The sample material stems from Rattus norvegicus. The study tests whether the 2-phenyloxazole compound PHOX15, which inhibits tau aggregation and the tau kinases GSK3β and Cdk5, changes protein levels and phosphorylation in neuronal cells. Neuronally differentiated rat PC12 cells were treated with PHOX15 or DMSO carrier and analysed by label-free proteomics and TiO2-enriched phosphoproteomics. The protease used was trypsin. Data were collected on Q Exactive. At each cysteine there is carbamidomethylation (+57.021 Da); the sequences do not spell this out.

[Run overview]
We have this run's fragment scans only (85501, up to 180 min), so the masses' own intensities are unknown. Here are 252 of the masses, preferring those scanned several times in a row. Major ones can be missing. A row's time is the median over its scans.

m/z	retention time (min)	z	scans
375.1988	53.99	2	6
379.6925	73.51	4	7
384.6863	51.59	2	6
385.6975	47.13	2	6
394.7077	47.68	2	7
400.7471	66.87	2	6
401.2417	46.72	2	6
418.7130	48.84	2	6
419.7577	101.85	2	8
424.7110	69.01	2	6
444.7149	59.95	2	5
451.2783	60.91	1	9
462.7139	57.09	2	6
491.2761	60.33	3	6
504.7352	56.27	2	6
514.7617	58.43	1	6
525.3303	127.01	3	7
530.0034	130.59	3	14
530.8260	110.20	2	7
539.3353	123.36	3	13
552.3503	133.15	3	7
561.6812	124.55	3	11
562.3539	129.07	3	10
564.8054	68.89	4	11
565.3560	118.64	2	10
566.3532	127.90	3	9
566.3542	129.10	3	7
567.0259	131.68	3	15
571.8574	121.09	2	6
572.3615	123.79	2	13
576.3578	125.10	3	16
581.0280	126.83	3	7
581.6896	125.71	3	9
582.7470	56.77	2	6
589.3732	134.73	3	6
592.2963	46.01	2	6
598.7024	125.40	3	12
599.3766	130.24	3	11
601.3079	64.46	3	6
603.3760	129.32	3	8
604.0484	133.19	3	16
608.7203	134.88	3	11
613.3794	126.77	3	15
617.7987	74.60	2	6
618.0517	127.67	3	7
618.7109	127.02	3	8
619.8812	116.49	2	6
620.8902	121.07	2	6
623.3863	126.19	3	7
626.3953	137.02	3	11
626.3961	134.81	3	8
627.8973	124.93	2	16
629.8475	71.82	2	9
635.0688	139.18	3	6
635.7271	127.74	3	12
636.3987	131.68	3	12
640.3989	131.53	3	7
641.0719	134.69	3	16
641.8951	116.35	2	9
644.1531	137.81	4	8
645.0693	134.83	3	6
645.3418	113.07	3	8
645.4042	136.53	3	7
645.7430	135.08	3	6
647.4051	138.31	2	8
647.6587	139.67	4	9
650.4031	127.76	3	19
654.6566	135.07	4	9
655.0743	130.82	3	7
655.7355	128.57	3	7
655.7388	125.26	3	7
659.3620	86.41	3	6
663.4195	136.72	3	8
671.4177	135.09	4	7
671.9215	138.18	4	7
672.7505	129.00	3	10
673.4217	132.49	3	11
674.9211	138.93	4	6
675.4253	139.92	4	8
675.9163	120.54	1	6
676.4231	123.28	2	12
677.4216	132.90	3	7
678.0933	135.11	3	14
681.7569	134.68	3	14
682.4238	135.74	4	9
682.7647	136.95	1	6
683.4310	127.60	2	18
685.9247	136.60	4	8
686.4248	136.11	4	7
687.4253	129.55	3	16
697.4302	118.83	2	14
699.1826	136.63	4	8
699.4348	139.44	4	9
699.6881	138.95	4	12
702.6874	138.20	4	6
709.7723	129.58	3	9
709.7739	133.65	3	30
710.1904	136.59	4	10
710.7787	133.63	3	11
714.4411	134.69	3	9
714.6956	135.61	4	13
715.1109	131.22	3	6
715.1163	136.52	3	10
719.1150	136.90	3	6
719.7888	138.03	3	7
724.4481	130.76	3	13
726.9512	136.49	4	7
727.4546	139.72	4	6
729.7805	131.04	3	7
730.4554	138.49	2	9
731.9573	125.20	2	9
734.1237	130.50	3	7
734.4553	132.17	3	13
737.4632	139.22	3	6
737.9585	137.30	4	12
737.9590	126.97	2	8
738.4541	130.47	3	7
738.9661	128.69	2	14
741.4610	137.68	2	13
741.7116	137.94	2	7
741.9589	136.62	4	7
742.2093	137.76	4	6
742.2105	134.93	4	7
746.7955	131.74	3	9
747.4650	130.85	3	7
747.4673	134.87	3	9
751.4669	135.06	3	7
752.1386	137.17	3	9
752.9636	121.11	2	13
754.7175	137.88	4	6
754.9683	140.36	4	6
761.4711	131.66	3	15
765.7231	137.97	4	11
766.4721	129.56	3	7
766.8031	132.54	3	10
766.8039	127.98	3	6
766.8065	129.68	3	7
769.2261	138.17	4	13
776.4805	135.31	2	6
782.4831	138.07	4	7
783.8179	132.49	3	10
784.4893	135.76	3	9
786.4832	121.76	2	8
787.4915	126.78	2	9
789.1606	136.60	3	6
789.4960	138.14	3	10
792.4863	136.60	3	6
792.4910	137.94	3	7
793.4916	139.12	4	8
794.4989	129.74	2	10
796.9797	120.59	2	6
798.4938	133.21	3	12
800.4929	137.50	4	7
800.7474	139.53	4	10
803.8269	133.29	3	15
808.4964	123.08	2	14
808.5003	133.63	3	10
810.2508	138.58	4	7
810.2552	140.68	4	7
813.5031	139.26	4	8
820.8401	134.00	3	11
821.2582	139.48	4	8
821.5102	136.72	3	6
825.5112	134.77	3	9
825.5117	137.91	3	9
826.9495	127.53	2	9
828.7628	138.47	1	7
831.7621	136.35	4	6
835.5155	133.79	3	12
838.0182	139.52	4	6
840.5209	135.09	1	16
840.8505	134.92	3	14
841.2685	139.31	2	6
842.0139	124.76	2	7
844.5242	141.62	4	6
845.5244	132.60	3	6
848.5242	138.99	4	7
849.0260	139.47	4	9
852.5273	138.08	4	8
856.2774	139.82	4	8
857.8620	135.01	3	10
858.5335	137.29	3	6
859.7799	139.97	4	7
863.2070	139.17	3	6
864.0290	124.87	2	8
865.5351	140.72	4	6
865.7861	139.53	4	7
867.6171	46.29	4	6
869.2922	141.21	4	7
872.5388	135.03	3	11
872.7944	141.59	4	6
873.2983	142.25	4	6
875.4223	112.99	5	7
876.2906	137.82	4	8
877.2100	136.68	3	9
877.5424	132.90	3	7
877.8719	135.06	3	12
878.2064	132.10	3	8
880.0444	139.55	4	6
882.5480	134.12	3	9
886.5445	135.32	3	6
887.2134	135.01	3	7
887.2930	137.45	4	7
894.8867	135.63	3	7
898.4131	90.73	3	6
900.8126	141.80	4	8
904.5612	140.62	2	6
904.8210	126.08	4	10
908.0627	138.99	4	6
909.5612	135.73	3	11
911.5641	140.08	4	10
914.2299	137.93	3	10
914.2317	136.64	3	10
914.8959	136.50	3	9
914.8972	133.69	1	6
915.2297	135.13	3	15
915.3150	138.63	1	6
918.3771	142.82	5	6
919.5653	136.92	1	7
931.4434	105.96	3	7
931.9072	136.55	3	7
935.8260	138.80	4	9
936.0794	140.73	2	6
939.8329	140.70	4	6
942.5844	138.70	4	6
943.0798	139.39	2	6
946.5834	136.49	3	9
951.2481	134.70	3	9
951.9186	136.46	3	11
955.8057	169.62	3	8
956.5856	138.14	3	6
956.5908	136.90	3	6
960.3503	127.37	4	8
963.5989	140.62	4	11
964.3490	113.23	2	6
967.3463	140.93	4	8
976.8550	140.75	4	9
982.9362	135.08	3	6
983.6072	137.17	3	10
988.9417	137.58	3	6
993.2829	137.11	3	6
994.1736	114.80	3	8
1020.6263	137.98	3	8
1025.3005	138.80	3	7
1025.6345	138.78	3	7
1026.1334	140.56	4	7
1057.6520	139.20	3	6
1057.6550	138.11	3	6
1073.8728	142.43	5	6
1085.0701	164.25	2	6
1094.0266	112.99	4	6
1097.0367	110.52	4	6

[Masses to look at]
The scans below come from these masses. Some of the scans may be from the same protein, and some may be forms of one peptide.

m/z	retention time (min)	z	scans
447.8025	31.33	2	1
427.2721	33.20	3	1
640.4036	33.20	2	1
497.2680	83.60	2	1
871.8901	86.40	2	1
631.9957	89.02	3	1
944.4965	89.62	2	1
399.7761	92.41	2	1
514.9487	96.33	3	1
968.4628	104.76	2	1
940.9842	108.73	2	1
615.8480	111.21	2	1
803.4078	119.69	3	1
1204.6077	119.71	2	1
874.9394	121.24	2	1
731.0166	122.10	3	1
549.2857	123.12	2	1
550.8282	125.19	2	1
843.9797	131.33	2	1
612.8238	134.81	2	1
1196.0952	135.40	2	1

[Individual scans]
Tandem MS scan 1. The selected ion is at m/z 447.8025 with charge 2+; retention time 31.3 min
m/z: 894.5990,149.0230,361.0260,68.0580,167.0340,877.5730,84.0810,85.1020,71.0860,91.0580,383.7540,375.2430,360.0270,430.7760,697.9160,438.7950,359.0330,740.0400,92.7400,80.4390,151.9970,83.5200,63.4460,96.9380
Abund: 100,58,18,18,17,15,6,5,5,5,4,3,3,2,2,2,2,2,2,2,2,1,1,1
Plausible peptides: no reliable match

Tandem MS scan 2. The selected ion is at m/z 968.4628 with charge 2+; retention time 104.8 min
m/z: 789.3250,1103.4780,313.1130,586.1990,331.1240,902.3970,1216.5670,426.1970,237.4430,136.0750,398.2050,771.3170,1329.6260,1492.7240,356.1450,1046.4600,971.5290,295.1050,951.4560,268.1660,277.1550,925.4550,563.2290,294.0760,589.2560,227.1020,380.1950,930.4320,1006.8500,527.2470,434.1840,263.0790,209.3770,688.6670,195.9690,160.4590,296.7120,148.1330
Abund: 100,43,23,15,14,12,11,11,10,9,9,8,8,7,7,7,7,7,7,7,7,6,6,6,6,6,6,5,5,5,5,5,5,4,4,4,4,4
Plausible peptides:
1. ENSIYLIGGSIPEEDDGK (almost certain)
Identified fragments:
* 789.3250 = y7
* 1103.4780 = y11
* 313.1130 = b3-H2O
* 586.1990 = internal-PEEDD
* 331.1240 = b3
* 902.3970 = y8
* 1216.5670 = y12
* 426.1970 = b4-H2O
* 136.0750 = Y immonium
* 771.3170 = y7-H2O
* 1492.7240 = y14
* 356.1450 = internal-PEE
* 1046.4600 = y10
* 277.1550 = internal-IY
* 563.2290 = y5
* 589.2560 = b5-H2O
* 227.1020 = internal-PE
* 434.1840 = y4

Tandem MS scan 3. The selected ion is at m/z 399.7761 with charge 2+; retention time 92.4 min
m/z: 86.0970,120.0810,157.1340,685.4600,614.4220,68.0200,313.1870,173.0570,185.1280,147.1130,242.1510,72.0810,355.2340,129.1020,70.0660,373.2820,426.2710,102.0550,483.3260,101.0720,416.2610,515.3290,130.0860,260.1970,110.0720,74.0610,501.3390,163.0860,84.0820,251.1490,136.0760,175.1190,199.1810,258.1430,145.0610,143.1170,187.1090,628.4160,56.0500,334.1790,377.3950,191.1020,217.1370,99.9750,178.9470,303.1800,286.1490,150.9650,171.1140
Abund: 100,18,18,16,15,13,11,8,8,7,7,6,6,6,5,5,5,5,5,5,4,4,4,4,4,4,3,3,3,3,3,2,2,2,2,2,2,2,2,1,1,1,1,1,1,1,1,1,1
Plausible peptides:
1. LAIQLLK (more likely than not)
2. LAIQILK (less likely)
3. LALQILK (less likely)
Leucine and isoleucine cannot be told apart here.
Identified fragments, assuming the first:
* 86.0970 = L/I immonium
* 157.1340 = a2
* 685.4600 = y6
* 614.4220 = y5
* 313.1870 = internal-AIQ
* 185.1280 = b2
* 147.1130 = y1
* 242.1510 = internal-IQ
* 355.2340 = internal-IQL
* 129.1020 = y1-H2O
* 373.2820 = y3
* 426.2710 = b4
* 483.3260 = y4-H2O
* 101.0720 = Q immonium
* 130.0860 = y1-NH3
* 260.1970 = y2
* 501.3390 = y4
* 84.0820 = K-NH3 immonium

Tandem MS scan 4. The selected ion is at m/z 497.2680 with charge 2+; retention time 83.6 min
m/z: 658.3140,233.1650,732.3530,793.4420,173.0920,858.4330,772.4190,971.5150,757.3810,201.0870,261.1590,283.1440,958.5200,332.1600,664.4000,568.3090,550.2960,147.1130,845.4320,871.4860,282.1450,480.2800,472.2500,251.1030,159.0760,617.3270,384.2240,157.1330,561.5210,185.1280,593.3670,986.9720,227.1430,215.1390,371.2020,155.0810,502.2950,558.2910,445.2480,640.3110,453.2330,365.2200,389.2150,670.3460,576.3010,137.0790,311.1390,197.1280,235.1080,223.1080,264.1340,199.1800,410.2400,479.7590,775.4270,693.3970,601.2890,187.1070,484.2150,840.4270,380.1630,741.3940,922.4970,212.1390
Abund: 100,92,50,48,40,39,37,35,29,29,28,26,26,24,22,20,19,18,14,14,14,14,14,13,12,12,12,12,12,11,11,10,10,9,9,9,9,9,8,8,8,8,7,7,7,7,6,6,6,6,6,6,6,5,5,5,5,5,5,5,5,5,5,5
Plausible peptides:
1. AEEALSFVK (almost certain)
Identified fragments:
* 793.4420 = y7
* 173.0920 = a2
* 201.0870 = b2
* 664.4000 = y6
* 147.1130 = y1
* 480.2800 = y4
* 593.3670 = y5
* 453.2330 = y8-NH3^2+
* 775.4270 = y7-H2O
* 601.2890 = b6
* 922.4970 = y8
Looks chimeric with: GTKPPSPYAILTVGETSHK, 4+, precursor 496.52. Ions: b2 159.0760, y3 371.2020, b4 384.2240, y4 472.2500, b6 568.3090, y6 658.3140, y7 757.3810, y8 858.4330, y9 971.5150

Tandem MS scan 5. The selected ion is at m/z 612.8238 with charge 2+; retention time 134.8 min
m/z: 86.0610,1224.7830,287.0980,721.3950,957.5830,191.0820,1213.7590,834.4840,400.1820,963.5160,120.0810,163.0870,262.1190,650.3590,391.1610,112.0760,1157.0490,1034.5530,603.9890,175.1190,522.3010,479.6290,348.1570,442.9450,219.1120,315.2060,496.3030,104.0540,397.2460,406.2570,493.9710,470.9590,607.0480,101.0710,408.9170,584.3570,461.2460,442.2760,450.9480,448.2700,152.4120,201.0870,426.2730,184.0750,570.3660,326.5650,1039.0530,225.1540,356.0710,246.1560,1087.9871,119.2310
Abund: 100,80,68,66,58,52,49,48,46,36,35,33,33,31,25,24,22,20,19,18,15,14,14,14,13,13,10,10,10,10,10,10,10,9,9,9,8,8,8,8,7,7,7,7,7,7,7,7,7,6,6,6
Plausible peptides:
1. (carb)-FAELAQIYAR (highly likely)
Identified fragments:
* 721.3950 = y6
* 191.0820 = b1
* 834.4840 = y7
* 963.5160 = y8
* 120.0810 = F immonium
* 163.0870 = a1
* 262.1190 = b2
* 650.3590 = y5
* 391.1610 = b3
* 1034.5530 = y9
* 175.1190 = y1
* 522.3010 = y4
* 101.0710 = Q immonium
* 426.2730 = internal-LAQI
* 246.1560 = y2

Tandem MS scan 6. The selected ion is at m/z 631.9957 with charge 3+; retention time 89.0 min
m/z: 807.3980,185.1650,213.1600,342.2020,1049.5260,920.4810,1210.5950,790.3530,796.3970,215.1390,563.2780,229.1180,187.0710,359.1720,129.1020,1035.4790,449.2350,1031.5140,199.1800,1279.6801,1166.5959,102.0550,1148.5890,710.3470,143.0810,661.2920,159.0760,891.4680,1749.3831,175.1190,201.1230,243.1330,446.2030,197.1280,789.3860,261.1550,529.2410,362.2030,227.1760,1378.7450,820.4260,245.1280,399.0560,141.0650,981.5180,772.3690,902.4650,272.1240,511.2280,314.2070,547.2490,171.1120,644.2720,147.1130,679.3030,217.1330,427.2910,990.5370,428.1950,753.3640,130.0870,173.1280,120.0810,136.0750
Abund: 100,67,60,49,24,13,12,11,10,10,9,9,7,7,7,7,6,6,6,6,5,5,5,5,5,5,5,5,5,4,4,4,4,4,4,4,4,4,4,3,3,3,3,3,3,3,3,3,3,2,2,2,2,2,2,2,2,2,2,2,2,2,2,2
Plausible peptides:
1. GEETVVIGQGKPYVFDR (highly likely)
Identified fragments:
* 796.3970 = y6
* 187.0710 = b2
* 1279.6801 = y11
* 1166.5959 = y10
* 102.0550 = E immonium
* 1148.5890 = y10-H2O
* 159.0760 = a2
* 175.1190 = y1
* 1378.7450 = y12
* 981.5180 = y8
* 120.0810 = F immonium
* 136.0750 = Y immonium
Looks chimeric with: IVEIPFNSTNK, 2+, precursor 631.34. Ions: y1 147.1130, b2 213.1600, y2 261.1550, b3 342.2020, y3 362.2030, y4 449.2350, y5 563.2780, y6 710.3470, y7 807.3980, y8 920.4810, y9 1049.5260

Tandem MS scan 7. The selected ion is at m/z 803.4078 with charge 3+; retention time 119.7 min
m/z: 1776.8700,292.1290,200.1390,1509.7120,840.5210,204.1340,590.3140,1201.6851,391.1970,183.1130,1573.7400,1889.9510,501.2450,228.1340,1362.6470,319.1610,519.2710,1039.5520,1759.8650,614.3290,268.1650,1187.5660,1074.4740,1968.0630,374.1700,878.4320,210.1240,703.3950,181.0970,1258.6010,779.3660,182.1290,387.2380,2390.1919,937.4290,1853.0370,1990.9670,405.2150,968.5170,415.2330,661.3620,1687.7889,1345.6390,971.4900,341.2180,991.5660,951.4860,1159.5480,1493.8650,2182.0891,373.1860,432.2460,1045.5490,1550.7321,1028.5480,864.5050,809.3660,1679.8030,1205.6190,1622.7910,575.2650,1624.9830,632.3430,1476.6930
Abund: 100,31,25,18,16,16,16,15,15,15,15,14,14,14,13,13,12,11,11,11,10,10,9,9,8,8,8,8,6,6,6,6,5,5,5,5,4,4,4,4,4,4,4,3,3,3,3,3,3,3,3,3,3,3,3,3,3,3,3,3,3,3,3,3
Plausible peptides:
1. QVYQLPGLFCYAQHIASIDGK (almost certain)
Identified fragments:
* 1776.8700 = y16
* 292.1290 = internal-YQ
* 200.1390 = a2
* 1509.7120 = y13
* 204.1340 = y2
* 590.3140 = y6
* 391.1970 = b3
* 1889.9510 = b16
* 501.2450 = b4-H2O
* 228.1340 = b2
* 1362.6470 = y12
* 319.1610 = y3
* 519.2710 = y5
* 1039.5520 = y10
* 614.3290 = b5-H2O
* 268.1650 = internal-LPG
* 374.1700 = b3-NH3
* 210.1240 = b2-H2O
* 703.3950 = y7
* 405.2150 = internal-YQL
* 968.5170 = y9
* 415.2330 = internal-PGLF
* 1687.7889 = b14-H2O
* 951.4860 = y9-NH3
* 373.1860 = b3-H2O
* 432.2460 = y4
* 1550.7321 = b13-H2O
* 1028.5480 = b9-H2O
* 1679.8030 = y15
* 1622.7910 = y14
* 575.2650 = internal-PGLFC
* 632.3430 = b5

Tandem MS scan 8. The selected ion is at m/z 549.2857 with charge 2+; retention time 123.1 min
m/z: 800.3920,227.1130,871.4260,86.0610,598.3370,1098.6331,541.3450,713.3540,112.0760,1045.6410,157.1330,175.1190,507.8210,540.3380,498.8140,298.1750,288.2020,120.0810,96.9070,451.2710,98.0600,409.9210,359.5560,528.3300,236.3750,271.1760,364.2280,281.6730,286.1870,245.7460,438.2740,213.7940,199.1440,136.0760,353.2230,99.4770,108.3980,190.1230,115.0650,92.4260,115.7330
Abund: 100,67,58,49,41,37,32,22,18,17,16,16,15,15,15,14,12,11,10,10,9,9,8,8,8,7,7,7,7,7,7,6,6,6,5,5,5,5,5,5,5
Plausible peptides:
1. (ac)-ALASDFYLR (almost certain)
Identified fragments:
* 800.3920 = y6
* 871.4260 = y7
* 86.0610 = a1
* 598.3370 = y4
* 713.3540 = y5
* 175.1190 = y1
* 298.1750 = b3
* 288.2020 = y2
* 120.0810 = F immonium
* 451.2710 = y3
* 271.1760 = y2-NH3
* 199.1440 = a2
* 136.0760 = Y immonium

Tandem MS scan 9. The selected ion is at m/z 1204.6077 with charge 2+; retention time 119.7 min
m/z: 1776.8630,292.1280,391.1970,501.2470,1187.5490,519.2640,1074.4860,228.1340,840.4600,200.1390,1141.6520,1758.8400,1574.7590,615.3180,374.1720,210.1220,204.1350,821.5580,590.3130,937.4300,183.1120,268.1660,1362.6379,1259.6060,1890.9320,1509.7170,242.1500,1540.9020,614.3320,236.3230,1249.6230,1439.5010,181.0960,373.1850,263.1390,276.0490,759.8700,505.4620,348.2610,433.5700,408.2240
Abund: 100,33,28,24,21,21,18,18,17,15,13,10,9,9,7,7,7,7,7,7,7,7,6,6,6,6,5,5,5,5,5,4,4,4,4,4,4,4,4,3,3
The same neutral mass as scan 7, at another charge and at about the same time. The peaks in common include that scan's b2, b3, y2, y6, y12, y13 and y16.
Plausible peptides:
1. QVYQLPGLFCYAQHIASIDGK (highly likely)
Identified fragments:
* 1776.8630 = y16
* 292.1280 = internal-YQ
* 391.1970 = b3
* 501.2470 = b4-H2O
* 519.2640 = b4
* 228.1340 = b2
* 840.4600 = y8
* 200.1390 = a2
* 1758.8400 = y16-H2O
* 615.3180 = b5-NH3
* 374.1720 = b3-NH3
* 210.1220 = b2-H2O
* 204.1350 = y2
* 590.3130 = y6
* 268.1660 = internal-LPG
* 1362.6379 = y12
* 1509.7170 = y13
* 242.1500 = internal-QL
* 614.3320 = b5-H2O
* 373.1850 = b3-H2O
* 263.1390 = internal-VY

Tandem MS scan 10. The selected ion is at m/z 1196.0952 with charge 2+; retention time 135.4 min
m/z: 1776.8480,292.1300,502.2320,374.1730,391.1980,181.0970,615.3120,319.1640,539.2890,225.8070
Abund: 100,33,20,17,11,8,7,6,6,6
Relative to scan 9, the neutral mass is about 17.03 Da lighter. Recurring here: that scan's y16. Shifted by that mass: scan 9's b3 to 374.1730, b4 to 502.2320.
Plausible peptides:
1. (pyro)-QVYQLPGLFCYAQHIASIDGK (about even)
Identified fragments:
* 1776.8480 = y16
* 292.1300 = internal-YQ
* 502.2320 = b4
* 374.1730 = b3
* 391.1980 = internal-VYQ
* 615.3120 = b5
* 319.1640 = y3

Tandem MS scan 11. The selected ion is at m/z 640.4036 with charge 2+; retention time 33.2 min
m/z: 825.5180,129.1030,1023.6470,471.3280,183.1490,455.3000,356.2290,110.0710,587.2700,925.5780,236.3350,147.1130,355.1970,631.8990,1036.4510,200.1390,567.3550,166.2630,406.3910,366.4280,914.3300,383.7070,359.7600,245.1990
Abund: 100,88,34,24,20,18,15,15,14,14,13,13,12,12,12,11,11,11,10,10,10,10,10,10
Plausible peptides:
1. KQVVPEKPVKK (highly likely)
Identified fragments:
* 825.5180 = y7
* 129.1030 = y1-H2O
* 1023.6470 = y9
* 471.3280 = y4
* 455.3000 = b4
* 356.2290 = b3
* 147.1130 = y1
* 355.1970 = internal-PEK
* 631.8990 = parent-NH3^2+
* 567.3550 = b10^2+

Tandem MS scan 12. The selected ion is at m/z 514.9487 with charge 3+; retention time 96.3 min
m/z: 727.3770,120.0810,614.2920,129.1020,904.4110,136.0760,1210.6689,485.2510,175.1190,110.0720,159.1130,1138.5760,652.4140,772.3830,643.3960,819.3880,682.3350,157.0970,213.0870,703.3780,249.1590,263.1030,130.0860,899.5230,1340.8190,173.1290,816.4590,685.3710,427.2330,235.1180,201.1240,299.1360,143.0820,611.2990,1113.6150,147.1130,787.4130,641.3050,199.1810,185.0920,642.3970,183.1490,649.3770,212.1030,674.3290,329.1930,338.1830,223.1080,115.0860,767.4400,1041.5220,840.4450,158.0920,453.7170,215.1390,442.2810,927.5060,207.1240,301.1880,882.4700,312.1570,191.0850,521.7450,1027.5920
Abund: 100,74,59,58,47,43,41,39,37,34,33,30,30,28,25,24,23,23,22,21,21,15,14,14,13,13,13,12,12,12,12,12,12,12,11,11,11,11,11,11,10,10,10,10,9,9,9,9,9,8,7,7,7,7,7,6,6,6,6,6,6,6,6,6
Plausible peptides:
1. LYKPNSILEFYR (almost certain)
Identified fragments:
* 727.3770 = y5
* 120.0810 = F immonium
* 614.2920 = y4
* 136.0760 = Y immonium
* 485.2510 = y3
* 175.1190 = y1
* 1138.5760 = y9
* 703.3780 = b6
* 249.1590 = a2
* 816.4590 = b7
* 685.3710 = b6-H2O
* 427.2330 = internal-KPNS
* 299.1360 = y4-NH3^2+
* 212.1030 = internal-PN
* 338.1830 = y2
* 1041.5220 = y8
* 158.0920 = y1-NH3
* 927.5060 = y7
Looks chimeric with: ISMPDVDLELKGPK, 3+, precursor 514.61. Ions: y1 147.1130, b2 201.1240, y3 301.1880, y8 899.5230, y10 1113.6150, y11 1210.6689

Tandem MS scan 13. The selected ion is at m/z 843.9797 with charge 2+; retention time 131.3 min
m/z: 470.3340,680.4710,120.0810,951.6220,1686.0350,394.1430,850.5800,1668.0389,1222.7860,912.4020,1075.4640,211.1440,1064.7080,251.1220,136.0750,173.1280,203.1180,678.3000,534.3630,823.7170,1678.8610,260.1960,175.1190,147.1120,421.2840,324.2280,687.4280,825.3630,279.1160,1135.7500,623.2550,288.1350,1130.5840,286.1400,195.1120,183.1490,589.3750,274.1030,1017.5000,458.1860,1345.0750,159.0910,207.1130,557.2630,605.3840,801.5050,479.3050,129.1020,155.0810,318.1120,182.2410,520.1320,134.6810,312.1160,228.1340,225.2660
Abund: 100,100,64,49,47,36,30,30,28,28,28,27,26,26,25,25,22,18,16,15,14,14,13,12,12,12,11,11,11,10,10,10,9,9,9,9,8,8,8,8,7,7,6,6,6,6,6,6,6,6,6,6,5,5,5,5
Plausible peptides:
1. FMDASALTGLPLPLIK (about even)
2. FMDASALTGIPLPLIK (about even)
Leucine and isoleucine cannot be told apart here.
Identified fragments, assuming the first:
* 470.3340 = y4
* 680.4710 = y6
* 120.0810 = F immonium
* 951.6220 = y9
* 394.1430 = b3
* 850.5800 = y8
* 1222.7860 = y12
* 211.1440 = internal-LP
* 1064.7080 = y10
* 251.1220 = a2
* 534.3630 = internal-PLPLI
* 260.1960 = y2
* 147.1120 = y1
* 421.2840 = internal-LPLP
* 324.2280 = internal-LPL
* 279.1160 = b2
* 1135.7500 = y11
* 623.2550 = b6
* 183.1490 = internal-LP-CO
* 274.1030 = internal-DAS
* 129.1020 = y1-H2O
* 318.1120 = internal-MDA
Looks chimeric with: SLDDSCSQLTSFLYSFCQQSR, 3+, precursor 843.71. Ions: y1 175.1190, y5 678.3000, y6 825.3630, y7 912.4020, y8 1075.4640

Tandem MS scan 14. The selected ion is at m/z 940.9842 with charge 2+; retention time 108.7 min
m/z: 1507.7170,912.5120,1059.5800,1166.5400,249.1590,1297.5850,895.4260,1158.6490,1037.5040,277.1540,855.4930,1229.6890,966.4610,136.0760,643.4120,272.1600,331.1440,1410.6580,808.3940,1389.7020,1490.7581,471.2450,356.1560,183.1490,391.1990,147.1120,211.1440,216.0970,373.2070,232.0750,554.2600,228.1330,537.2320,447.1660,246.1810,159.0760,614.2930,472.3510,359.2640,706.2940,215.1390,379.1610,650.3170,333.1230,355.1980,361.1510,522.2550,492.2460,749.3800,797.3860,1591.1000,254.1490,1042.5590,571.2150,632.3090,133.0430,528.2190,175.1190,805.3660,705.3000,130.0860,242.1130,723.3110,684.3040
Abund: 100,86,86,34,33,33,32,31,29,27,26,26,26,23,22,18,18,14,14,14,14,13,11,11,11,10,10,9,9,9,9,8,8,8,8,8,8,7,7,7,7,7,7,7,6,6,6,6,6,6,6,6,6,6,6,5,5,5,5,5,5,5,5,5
Plausible peptides:
1. LYNTCAVFGPDGNLLVK (almost certain)
Identified fragments:
* 912.5120 = y9
* 1059.5800 = y10
* 249.1590 = a2
* 1158.6490 = y11
* 277.1540 = b2
* 855.4930 = y8
* 1229.6890 = y12
* 136.0760 = Y immonium
* 643.4120 = y6
* 331.1440 = internal-CAV
* 1389.7020 = y13
* 1490.7581 = y14
* 391.1990 = b3
* 147.1120 = y1
* 216.0970 = internal-NT
* 232.0750 = internal-CA
* 228.1330 = internal-NL
* 447.1660 = internal-NTCA
* 246.1810 = y2
* 472.3510 = y4
* 359.2640 = y3
* 706.2940 = b6-NH3
* 379.1610 = internal-YNT
* 333.1230 = internal-TCA
* 361.1510 = internal-YNT-H2O
* 492.2460 = b4
* 1042.5590 = y10-NH3
* 133.0430 = C(cam) immonium
* 705.3000 = b6-H2O
* 130.0860 = y1-NH3
* 723.3110 = b6

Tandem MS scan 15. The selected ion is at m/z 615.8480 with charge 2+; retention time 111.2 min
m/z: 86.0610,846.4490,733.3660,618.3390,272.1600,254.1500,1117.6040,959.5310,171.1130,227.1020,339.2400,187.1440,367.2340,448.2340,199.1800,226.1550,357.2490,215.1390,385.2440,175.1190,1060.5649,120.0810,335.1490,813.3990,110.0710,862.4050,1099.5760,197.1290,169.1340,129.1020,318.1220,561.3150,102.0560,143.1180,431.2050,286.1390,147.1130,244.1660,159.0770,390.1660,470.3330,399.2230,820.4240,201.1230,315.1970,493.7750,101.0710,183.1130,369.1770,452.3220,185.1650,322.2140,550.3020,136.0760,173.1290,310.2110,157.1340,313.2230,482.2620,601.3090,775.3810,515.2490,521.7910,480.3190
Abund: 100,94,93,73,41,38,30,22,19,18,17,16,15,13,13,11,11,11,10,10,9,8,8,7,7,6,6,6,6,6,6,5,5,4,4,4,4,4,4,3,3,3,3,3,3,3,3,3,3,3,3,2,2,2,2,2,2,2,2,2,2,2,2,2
Plausible peptides:
1. IGTLLDGIICR (almost certain)
Identified fragments:
* 846.4490 = y7
* 733.3660 = y6
* 618.3390 = y5
* 272.1600 = b3
* 254.1500 = b3-H2O
* 1117.6040 = y10
* 959.5310 = y8
* 171.1130 = b2
* 187.1440 = internal-TL-CO
* 367.2340 = b4-H2O
* 448.2340 = y3
* 357.2490 = a4
* 215.1390 = internal-TL
* 385.2440 = b4
* 175.1190 = y1
* 335.1490 = y2
* 197.1290 = internal-TL-H2O
* 318.1220 = y2-NH3
* 561.3150 = y4
* 143.1180 = a2
* 431.2050 = y3-NH3
* 286.1390 = internal-LDG
* 244.1660 = a3
* 159.0770 = internal-GT
* 399.2230 = internal-LLDG
* 550.3020 = y10-H2O^2+
* 601.3090 = y5-NH3
* 521.7910 = y9-H2O^2+
* 480.3190 = b5-H2O

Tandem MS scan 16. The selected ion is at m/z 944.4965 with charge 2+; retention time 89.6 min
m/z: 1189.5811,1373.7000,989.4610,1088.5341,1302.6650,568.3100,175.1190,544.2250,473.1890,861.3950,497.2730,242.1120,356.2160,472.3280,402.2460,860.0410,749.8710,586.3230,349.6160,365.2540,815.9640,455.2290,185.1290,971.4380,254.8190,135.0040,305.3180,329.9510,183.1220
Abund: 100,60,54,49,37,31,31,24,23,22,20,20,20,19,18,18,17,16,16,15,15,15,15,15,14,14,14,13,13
Plausible peptides:
1. ALTGTAALTVQSQEDNLR (almost certain)
Identified fragments:
* 1189.5811 = y10
* 1373.7000 = y12
* 989.4610 = y8
* 1088.5341 = y9
* 1302.6650 = y11
* 568.3100 = b7-H2O
* 175.1190 = y1
* 497.2730 = b6-H2O
* 402.2460 = y3
* 586.3230 = b7
* 185.1290 = b2

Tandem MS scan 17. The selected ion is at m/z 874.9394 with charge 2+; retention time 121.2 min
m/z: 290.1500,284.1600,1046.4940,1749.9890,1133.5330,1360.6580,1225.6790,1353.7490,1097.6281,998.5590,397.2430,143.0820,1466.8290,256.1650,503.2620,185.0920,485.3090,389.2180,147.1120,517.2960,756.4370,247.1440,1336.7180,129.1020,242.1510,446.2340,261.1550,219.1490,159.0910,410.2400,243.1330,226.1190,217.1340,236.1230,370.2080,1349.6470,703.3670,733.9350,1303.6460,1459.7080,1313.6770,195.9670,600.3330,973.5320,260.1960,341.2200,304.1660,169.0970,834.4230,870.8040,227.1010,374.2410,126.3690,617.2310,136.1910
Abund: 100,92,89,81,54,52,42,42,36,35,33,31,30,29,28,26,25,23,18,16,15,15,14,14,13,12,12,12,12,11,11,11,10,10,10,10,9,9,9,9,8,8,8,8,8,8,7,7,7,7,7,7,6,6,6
Plausible peptides:
1. (carb)-VFVGGLSPDTSEEQIK (highly likely)
Identified fragments:
* 290.1500 = b2
* 1046.4940 = y9
* 1133.5330 = y10
* 1360.6580 = y13
* 143.0820 = b1
* 503.2620 = b5
* 389.2180 = b3
* 147.1120 = y1
* 517.2960 = y4
* 129.1020 = y1-H2O
* 446.2340 = b4
* 703.3670 = b7
* 1303.6460 = y12
* 1459.7080 = y14
* 260.1960 = y2
* 304.1660 = internal-FVG
* 834.4230 = y7

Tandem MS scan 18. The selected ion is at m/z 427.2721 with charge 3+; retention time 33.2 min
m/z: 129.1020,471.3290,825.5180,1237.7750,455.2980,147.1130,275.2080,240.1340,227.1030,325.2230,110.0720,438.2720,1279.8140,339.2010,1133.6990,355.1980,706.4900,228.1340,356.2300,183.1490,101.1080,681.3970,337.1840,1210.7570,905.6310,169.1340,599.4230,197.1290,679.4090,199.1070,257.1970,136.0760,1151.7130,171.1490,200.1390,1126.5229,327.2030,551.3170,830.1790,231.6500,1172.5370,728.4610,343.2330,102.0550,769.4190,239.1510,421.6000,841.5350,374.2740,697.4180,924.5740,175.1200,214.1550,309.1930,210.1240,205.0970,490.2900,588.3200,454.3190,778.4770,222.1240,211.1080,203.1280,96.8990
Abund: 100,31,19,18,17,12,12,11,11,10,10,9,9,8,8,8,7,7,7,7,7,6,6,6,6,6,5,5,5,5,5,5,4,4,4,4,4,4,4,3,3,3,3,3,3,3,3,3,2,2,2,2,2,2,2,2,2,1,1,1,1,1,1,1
Same neutral mass as scan 11, in a different charge state and at about the same time. The peaks in common include scan 11's b3, b4, y1, y4 and y7.
Plausible peptides:
1. KQVVPEKPVKK (highly likely)
Identified fragments:
* 129.1020 = y1-H2O
* 471.3290 = y4
* 825.5180 = y7
* 455.2980 = b4
* 147.1130 = y1
* 275.2080 = y2
* 240.1340 = b2-NH3
* 325.2230 = internal-KPV
* 438.2720 = b4-NH3
* 1279.8140 = parent
* 339.2010 = b3-NH3
* 1133.6990 = b10
* 355.1980 = internal-PEK
* 356.2300 = b3
* 101.1080 = a1
* 681.3970 = b6
* 337.1840 = internal-PEK-H2O
* 599.4230 = y5
* 679.4090 = internal-PEKPVK
* 257.1970 = y2-H2O
* 1151.7130 = y10
* 327.2030 = internal-QVV
* 551.3170 = internal-PEKPV
* 728.4610 = y6
* 102.0550 = E immonium
* 239.1510 = b2-H2O
* 421.6000 = parent-NH3^3+
* 374.2740 = y3
* 924.5740 = y8

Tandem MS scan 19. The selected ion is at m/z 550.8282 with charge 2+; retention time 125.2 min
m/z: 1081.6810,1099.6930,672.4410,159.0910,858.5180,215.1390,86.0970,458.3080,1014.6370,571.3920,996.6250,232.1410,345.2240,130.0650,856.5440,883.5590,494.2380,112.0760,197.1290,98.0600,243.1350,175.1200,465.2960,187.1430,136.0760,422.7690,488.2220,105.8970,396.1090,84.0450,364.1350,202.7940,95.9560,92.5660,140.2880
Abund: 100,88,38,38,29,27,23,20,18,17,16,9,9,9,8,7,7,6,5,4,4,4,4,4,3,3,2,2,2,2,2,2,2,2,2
Plausible peptides:
1. ELWTILLGR (almost certain)
Identified fragments:
* 672.4410 = y6
* 159.0910 = W immonium
* 858.5180 = y7
* 215.1390 = a2
* 86.0970 = L/I immonium
* 458.3080 = y4
* 571.3920 = y5
* 232.1410 = y2
* 345.2240 = y3
* 243.1350 = b2
* 175.1200 = y1
* 84.0450 = E-H2O immonium

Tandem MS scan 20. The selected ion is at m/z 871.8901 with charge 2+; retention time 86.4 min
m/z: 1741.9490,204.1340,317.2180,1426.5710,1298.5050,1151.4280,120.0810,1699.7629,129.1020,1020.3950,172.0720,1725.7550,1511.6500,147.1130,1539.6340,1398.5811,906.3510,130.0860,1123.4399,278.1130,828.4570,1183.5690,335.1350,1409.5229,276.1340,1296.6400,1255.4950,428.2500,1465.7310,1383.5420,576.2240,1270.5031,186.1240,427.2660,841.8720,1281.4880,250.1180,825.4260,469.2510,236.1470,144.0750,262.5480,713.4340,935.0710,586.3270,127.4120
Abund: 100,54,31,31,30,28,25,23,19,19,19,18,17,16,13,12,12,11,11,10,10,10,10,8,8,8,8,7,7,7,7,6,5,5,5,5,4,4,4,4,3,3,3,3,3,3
Plausible peptides:
1. (carb)-QSSSSRDDNMFQIGK (highly likely)
Identified fragments:
* 204.1340 = y2
* 317.2180 = y3
* 1426.5710 = b12
* 1298.5050 = b11
* 1151.4280 = b10
* 120.0810 = F immonium
* 129.1020 = y1-H2O
* 1020.3950 = b9
* 172.0720 = b1
* 1511.6500 = a13
* 147.1130 = y1
* 1539.6340 = b13
* 906.3510 = b8
* 130.0860 = y1-NH3
* 1123.4399 = a10
* 1409.5229 = b12-NH3
* 276.1340 = internal-FQ
* 428.2500 = y4-NH3
* 576.2240 = b10^2+
* 1270.5031 = a11
* 186.1240 = y2-H2O
* 427.2660 = y4-H2O
* 1281.4880 = b11-NH3
* 144.0750 = a1

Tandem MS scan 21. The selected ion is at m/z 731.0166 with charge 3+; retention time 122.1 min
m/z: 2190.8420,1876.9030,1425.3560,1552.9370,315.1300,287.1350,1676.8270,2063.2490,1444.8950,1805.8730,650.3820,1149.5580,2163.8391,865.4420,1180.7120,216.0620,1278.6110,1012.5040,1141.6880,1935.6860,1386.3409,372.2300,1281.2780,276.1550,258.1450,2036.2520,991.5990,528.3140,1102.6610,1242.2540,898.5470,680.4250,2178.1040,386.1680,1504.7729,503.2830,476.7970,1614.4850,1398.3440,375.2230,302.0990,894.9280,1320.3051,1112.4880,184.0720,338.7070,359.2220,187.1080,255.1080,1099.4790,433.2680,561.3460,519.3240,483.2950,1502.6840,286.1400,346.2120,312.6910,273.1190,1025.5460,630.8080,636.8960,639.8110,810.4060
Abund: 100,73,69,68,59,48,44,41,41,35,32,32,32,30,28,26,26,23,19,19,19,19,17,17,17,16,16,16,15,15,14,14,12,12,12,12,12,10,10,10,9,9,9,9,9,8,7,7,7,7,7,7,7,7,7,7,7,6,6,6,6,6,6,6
Plausible peptides:
1. (carb)-GDVAEGDLIEHFSQFGAVEK (highly likely)
Identified fragments:
* 1876.9030 = y17
* 315.1300 = b3
* 287.1350 = a3
* 1676.8270 = y15
* 1805.8730 = y16
* 1149.5580 = y10
* 865.4420 = y8
* 216.0620 = b2
* 1278.6110 = y11
* 1012.5040 = y9
* 276.1550 = y2
* 258.1450 = y2-H2O
* 386.1680 = b4
* 1504.7729 = y13
* 503.2830 = y5
* 375.2230 = y3
* 302.0990 = internal-EGD
* 894.9280 = y16-NH3^2+
* 286.1400 = internal-DVA
* 630.8080 = y11-H2O^2+
* 639.8110 = y11^2+
* 810.4060 = y14^2+

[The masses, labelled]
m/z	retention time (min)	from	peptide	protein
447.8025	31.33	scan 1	unlabelled	-
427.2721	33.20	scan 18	KQVVPEKPVKK	Sub1
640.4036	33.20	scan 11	KQVVPEKPVKK	Sub1
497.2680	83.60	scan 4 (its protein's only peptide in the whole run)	AEEALSFVK	Fundc2 (rests on one peptide)
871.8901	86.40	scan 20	(carb)-QSSSSRDDNMFQIGK	Sub1
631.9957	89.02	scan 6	GEETVVIGQGKPYVFDR	Kif5c
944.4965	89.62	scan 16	ALTGTAALTVQSQEDNLR	Lta4h
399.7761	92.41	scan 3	LAIQLLK (I or L uncertain)	Nup188
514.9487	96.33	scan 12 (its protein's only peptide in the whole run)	LYKPNSILEFYR	Large ribosomal subunit protein uL3m (A6I2M5) (rests on one peptide)
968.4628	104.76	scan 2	ENSIYLIGGSIPEEDDGK	Nit2
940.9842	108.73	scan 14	LYNTCAVFGPDGNLLVK	Nit2
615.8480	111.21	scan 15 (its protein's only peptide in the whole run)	IGTLLDGIICR	Tprkb (rests on one peptide)
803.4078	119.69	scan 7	QVYQLPGLFCYAQHIASIDGK	Mtch2
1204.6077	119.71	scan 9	QVYQLPGLFCYAQHIASIDGK	Mtch2
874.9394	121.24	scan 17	(carb)-VFVGGLSPDTSEEQIK	Hnrnpdl
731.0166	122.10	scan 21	(carb)-GDVAEGDLIEHFSQFGAVEK	Hnrnpa0
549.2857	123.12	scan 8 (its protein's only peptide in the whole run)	(ac)-ALASDFYLR	Magohb (rests on one peptide)
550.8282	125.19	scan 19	ELWTILLGR	Nup188
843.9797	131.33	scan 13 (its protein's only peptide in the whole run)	FMDASALTGLPLPLIK (I or L uncertain)	Cdk2 (rests on one peptide)
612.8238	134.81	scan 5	(carb)-FAELAQIYAR	Nit2
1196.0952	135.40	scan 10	(pyro)-QVYQLPGLFCYAQHIASIDGK (uncertain)	Mtch2, if the peptide is right

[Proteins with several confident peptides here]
- Scans 2, 5 and 14: 3 peptides of Omega-amidase NIT2 (Nit2, Q497B0). These scans cover residues 75-109 and 158-167 of its 276 residues.
- Scans 3 and 19: 2 peptides of Nucleoporin NUP188 (Nup188, F1LRC6). These scans cover residues 15-23 and 870-876 of its 1754 residues.
- Scans 11, 18 and 20: 2 peptides of Activated RNA polymerase II transcriptional coactivator p15 (Sub1, Q63396). These scans cover residues 29-39 and 54-68 of its 127 residues.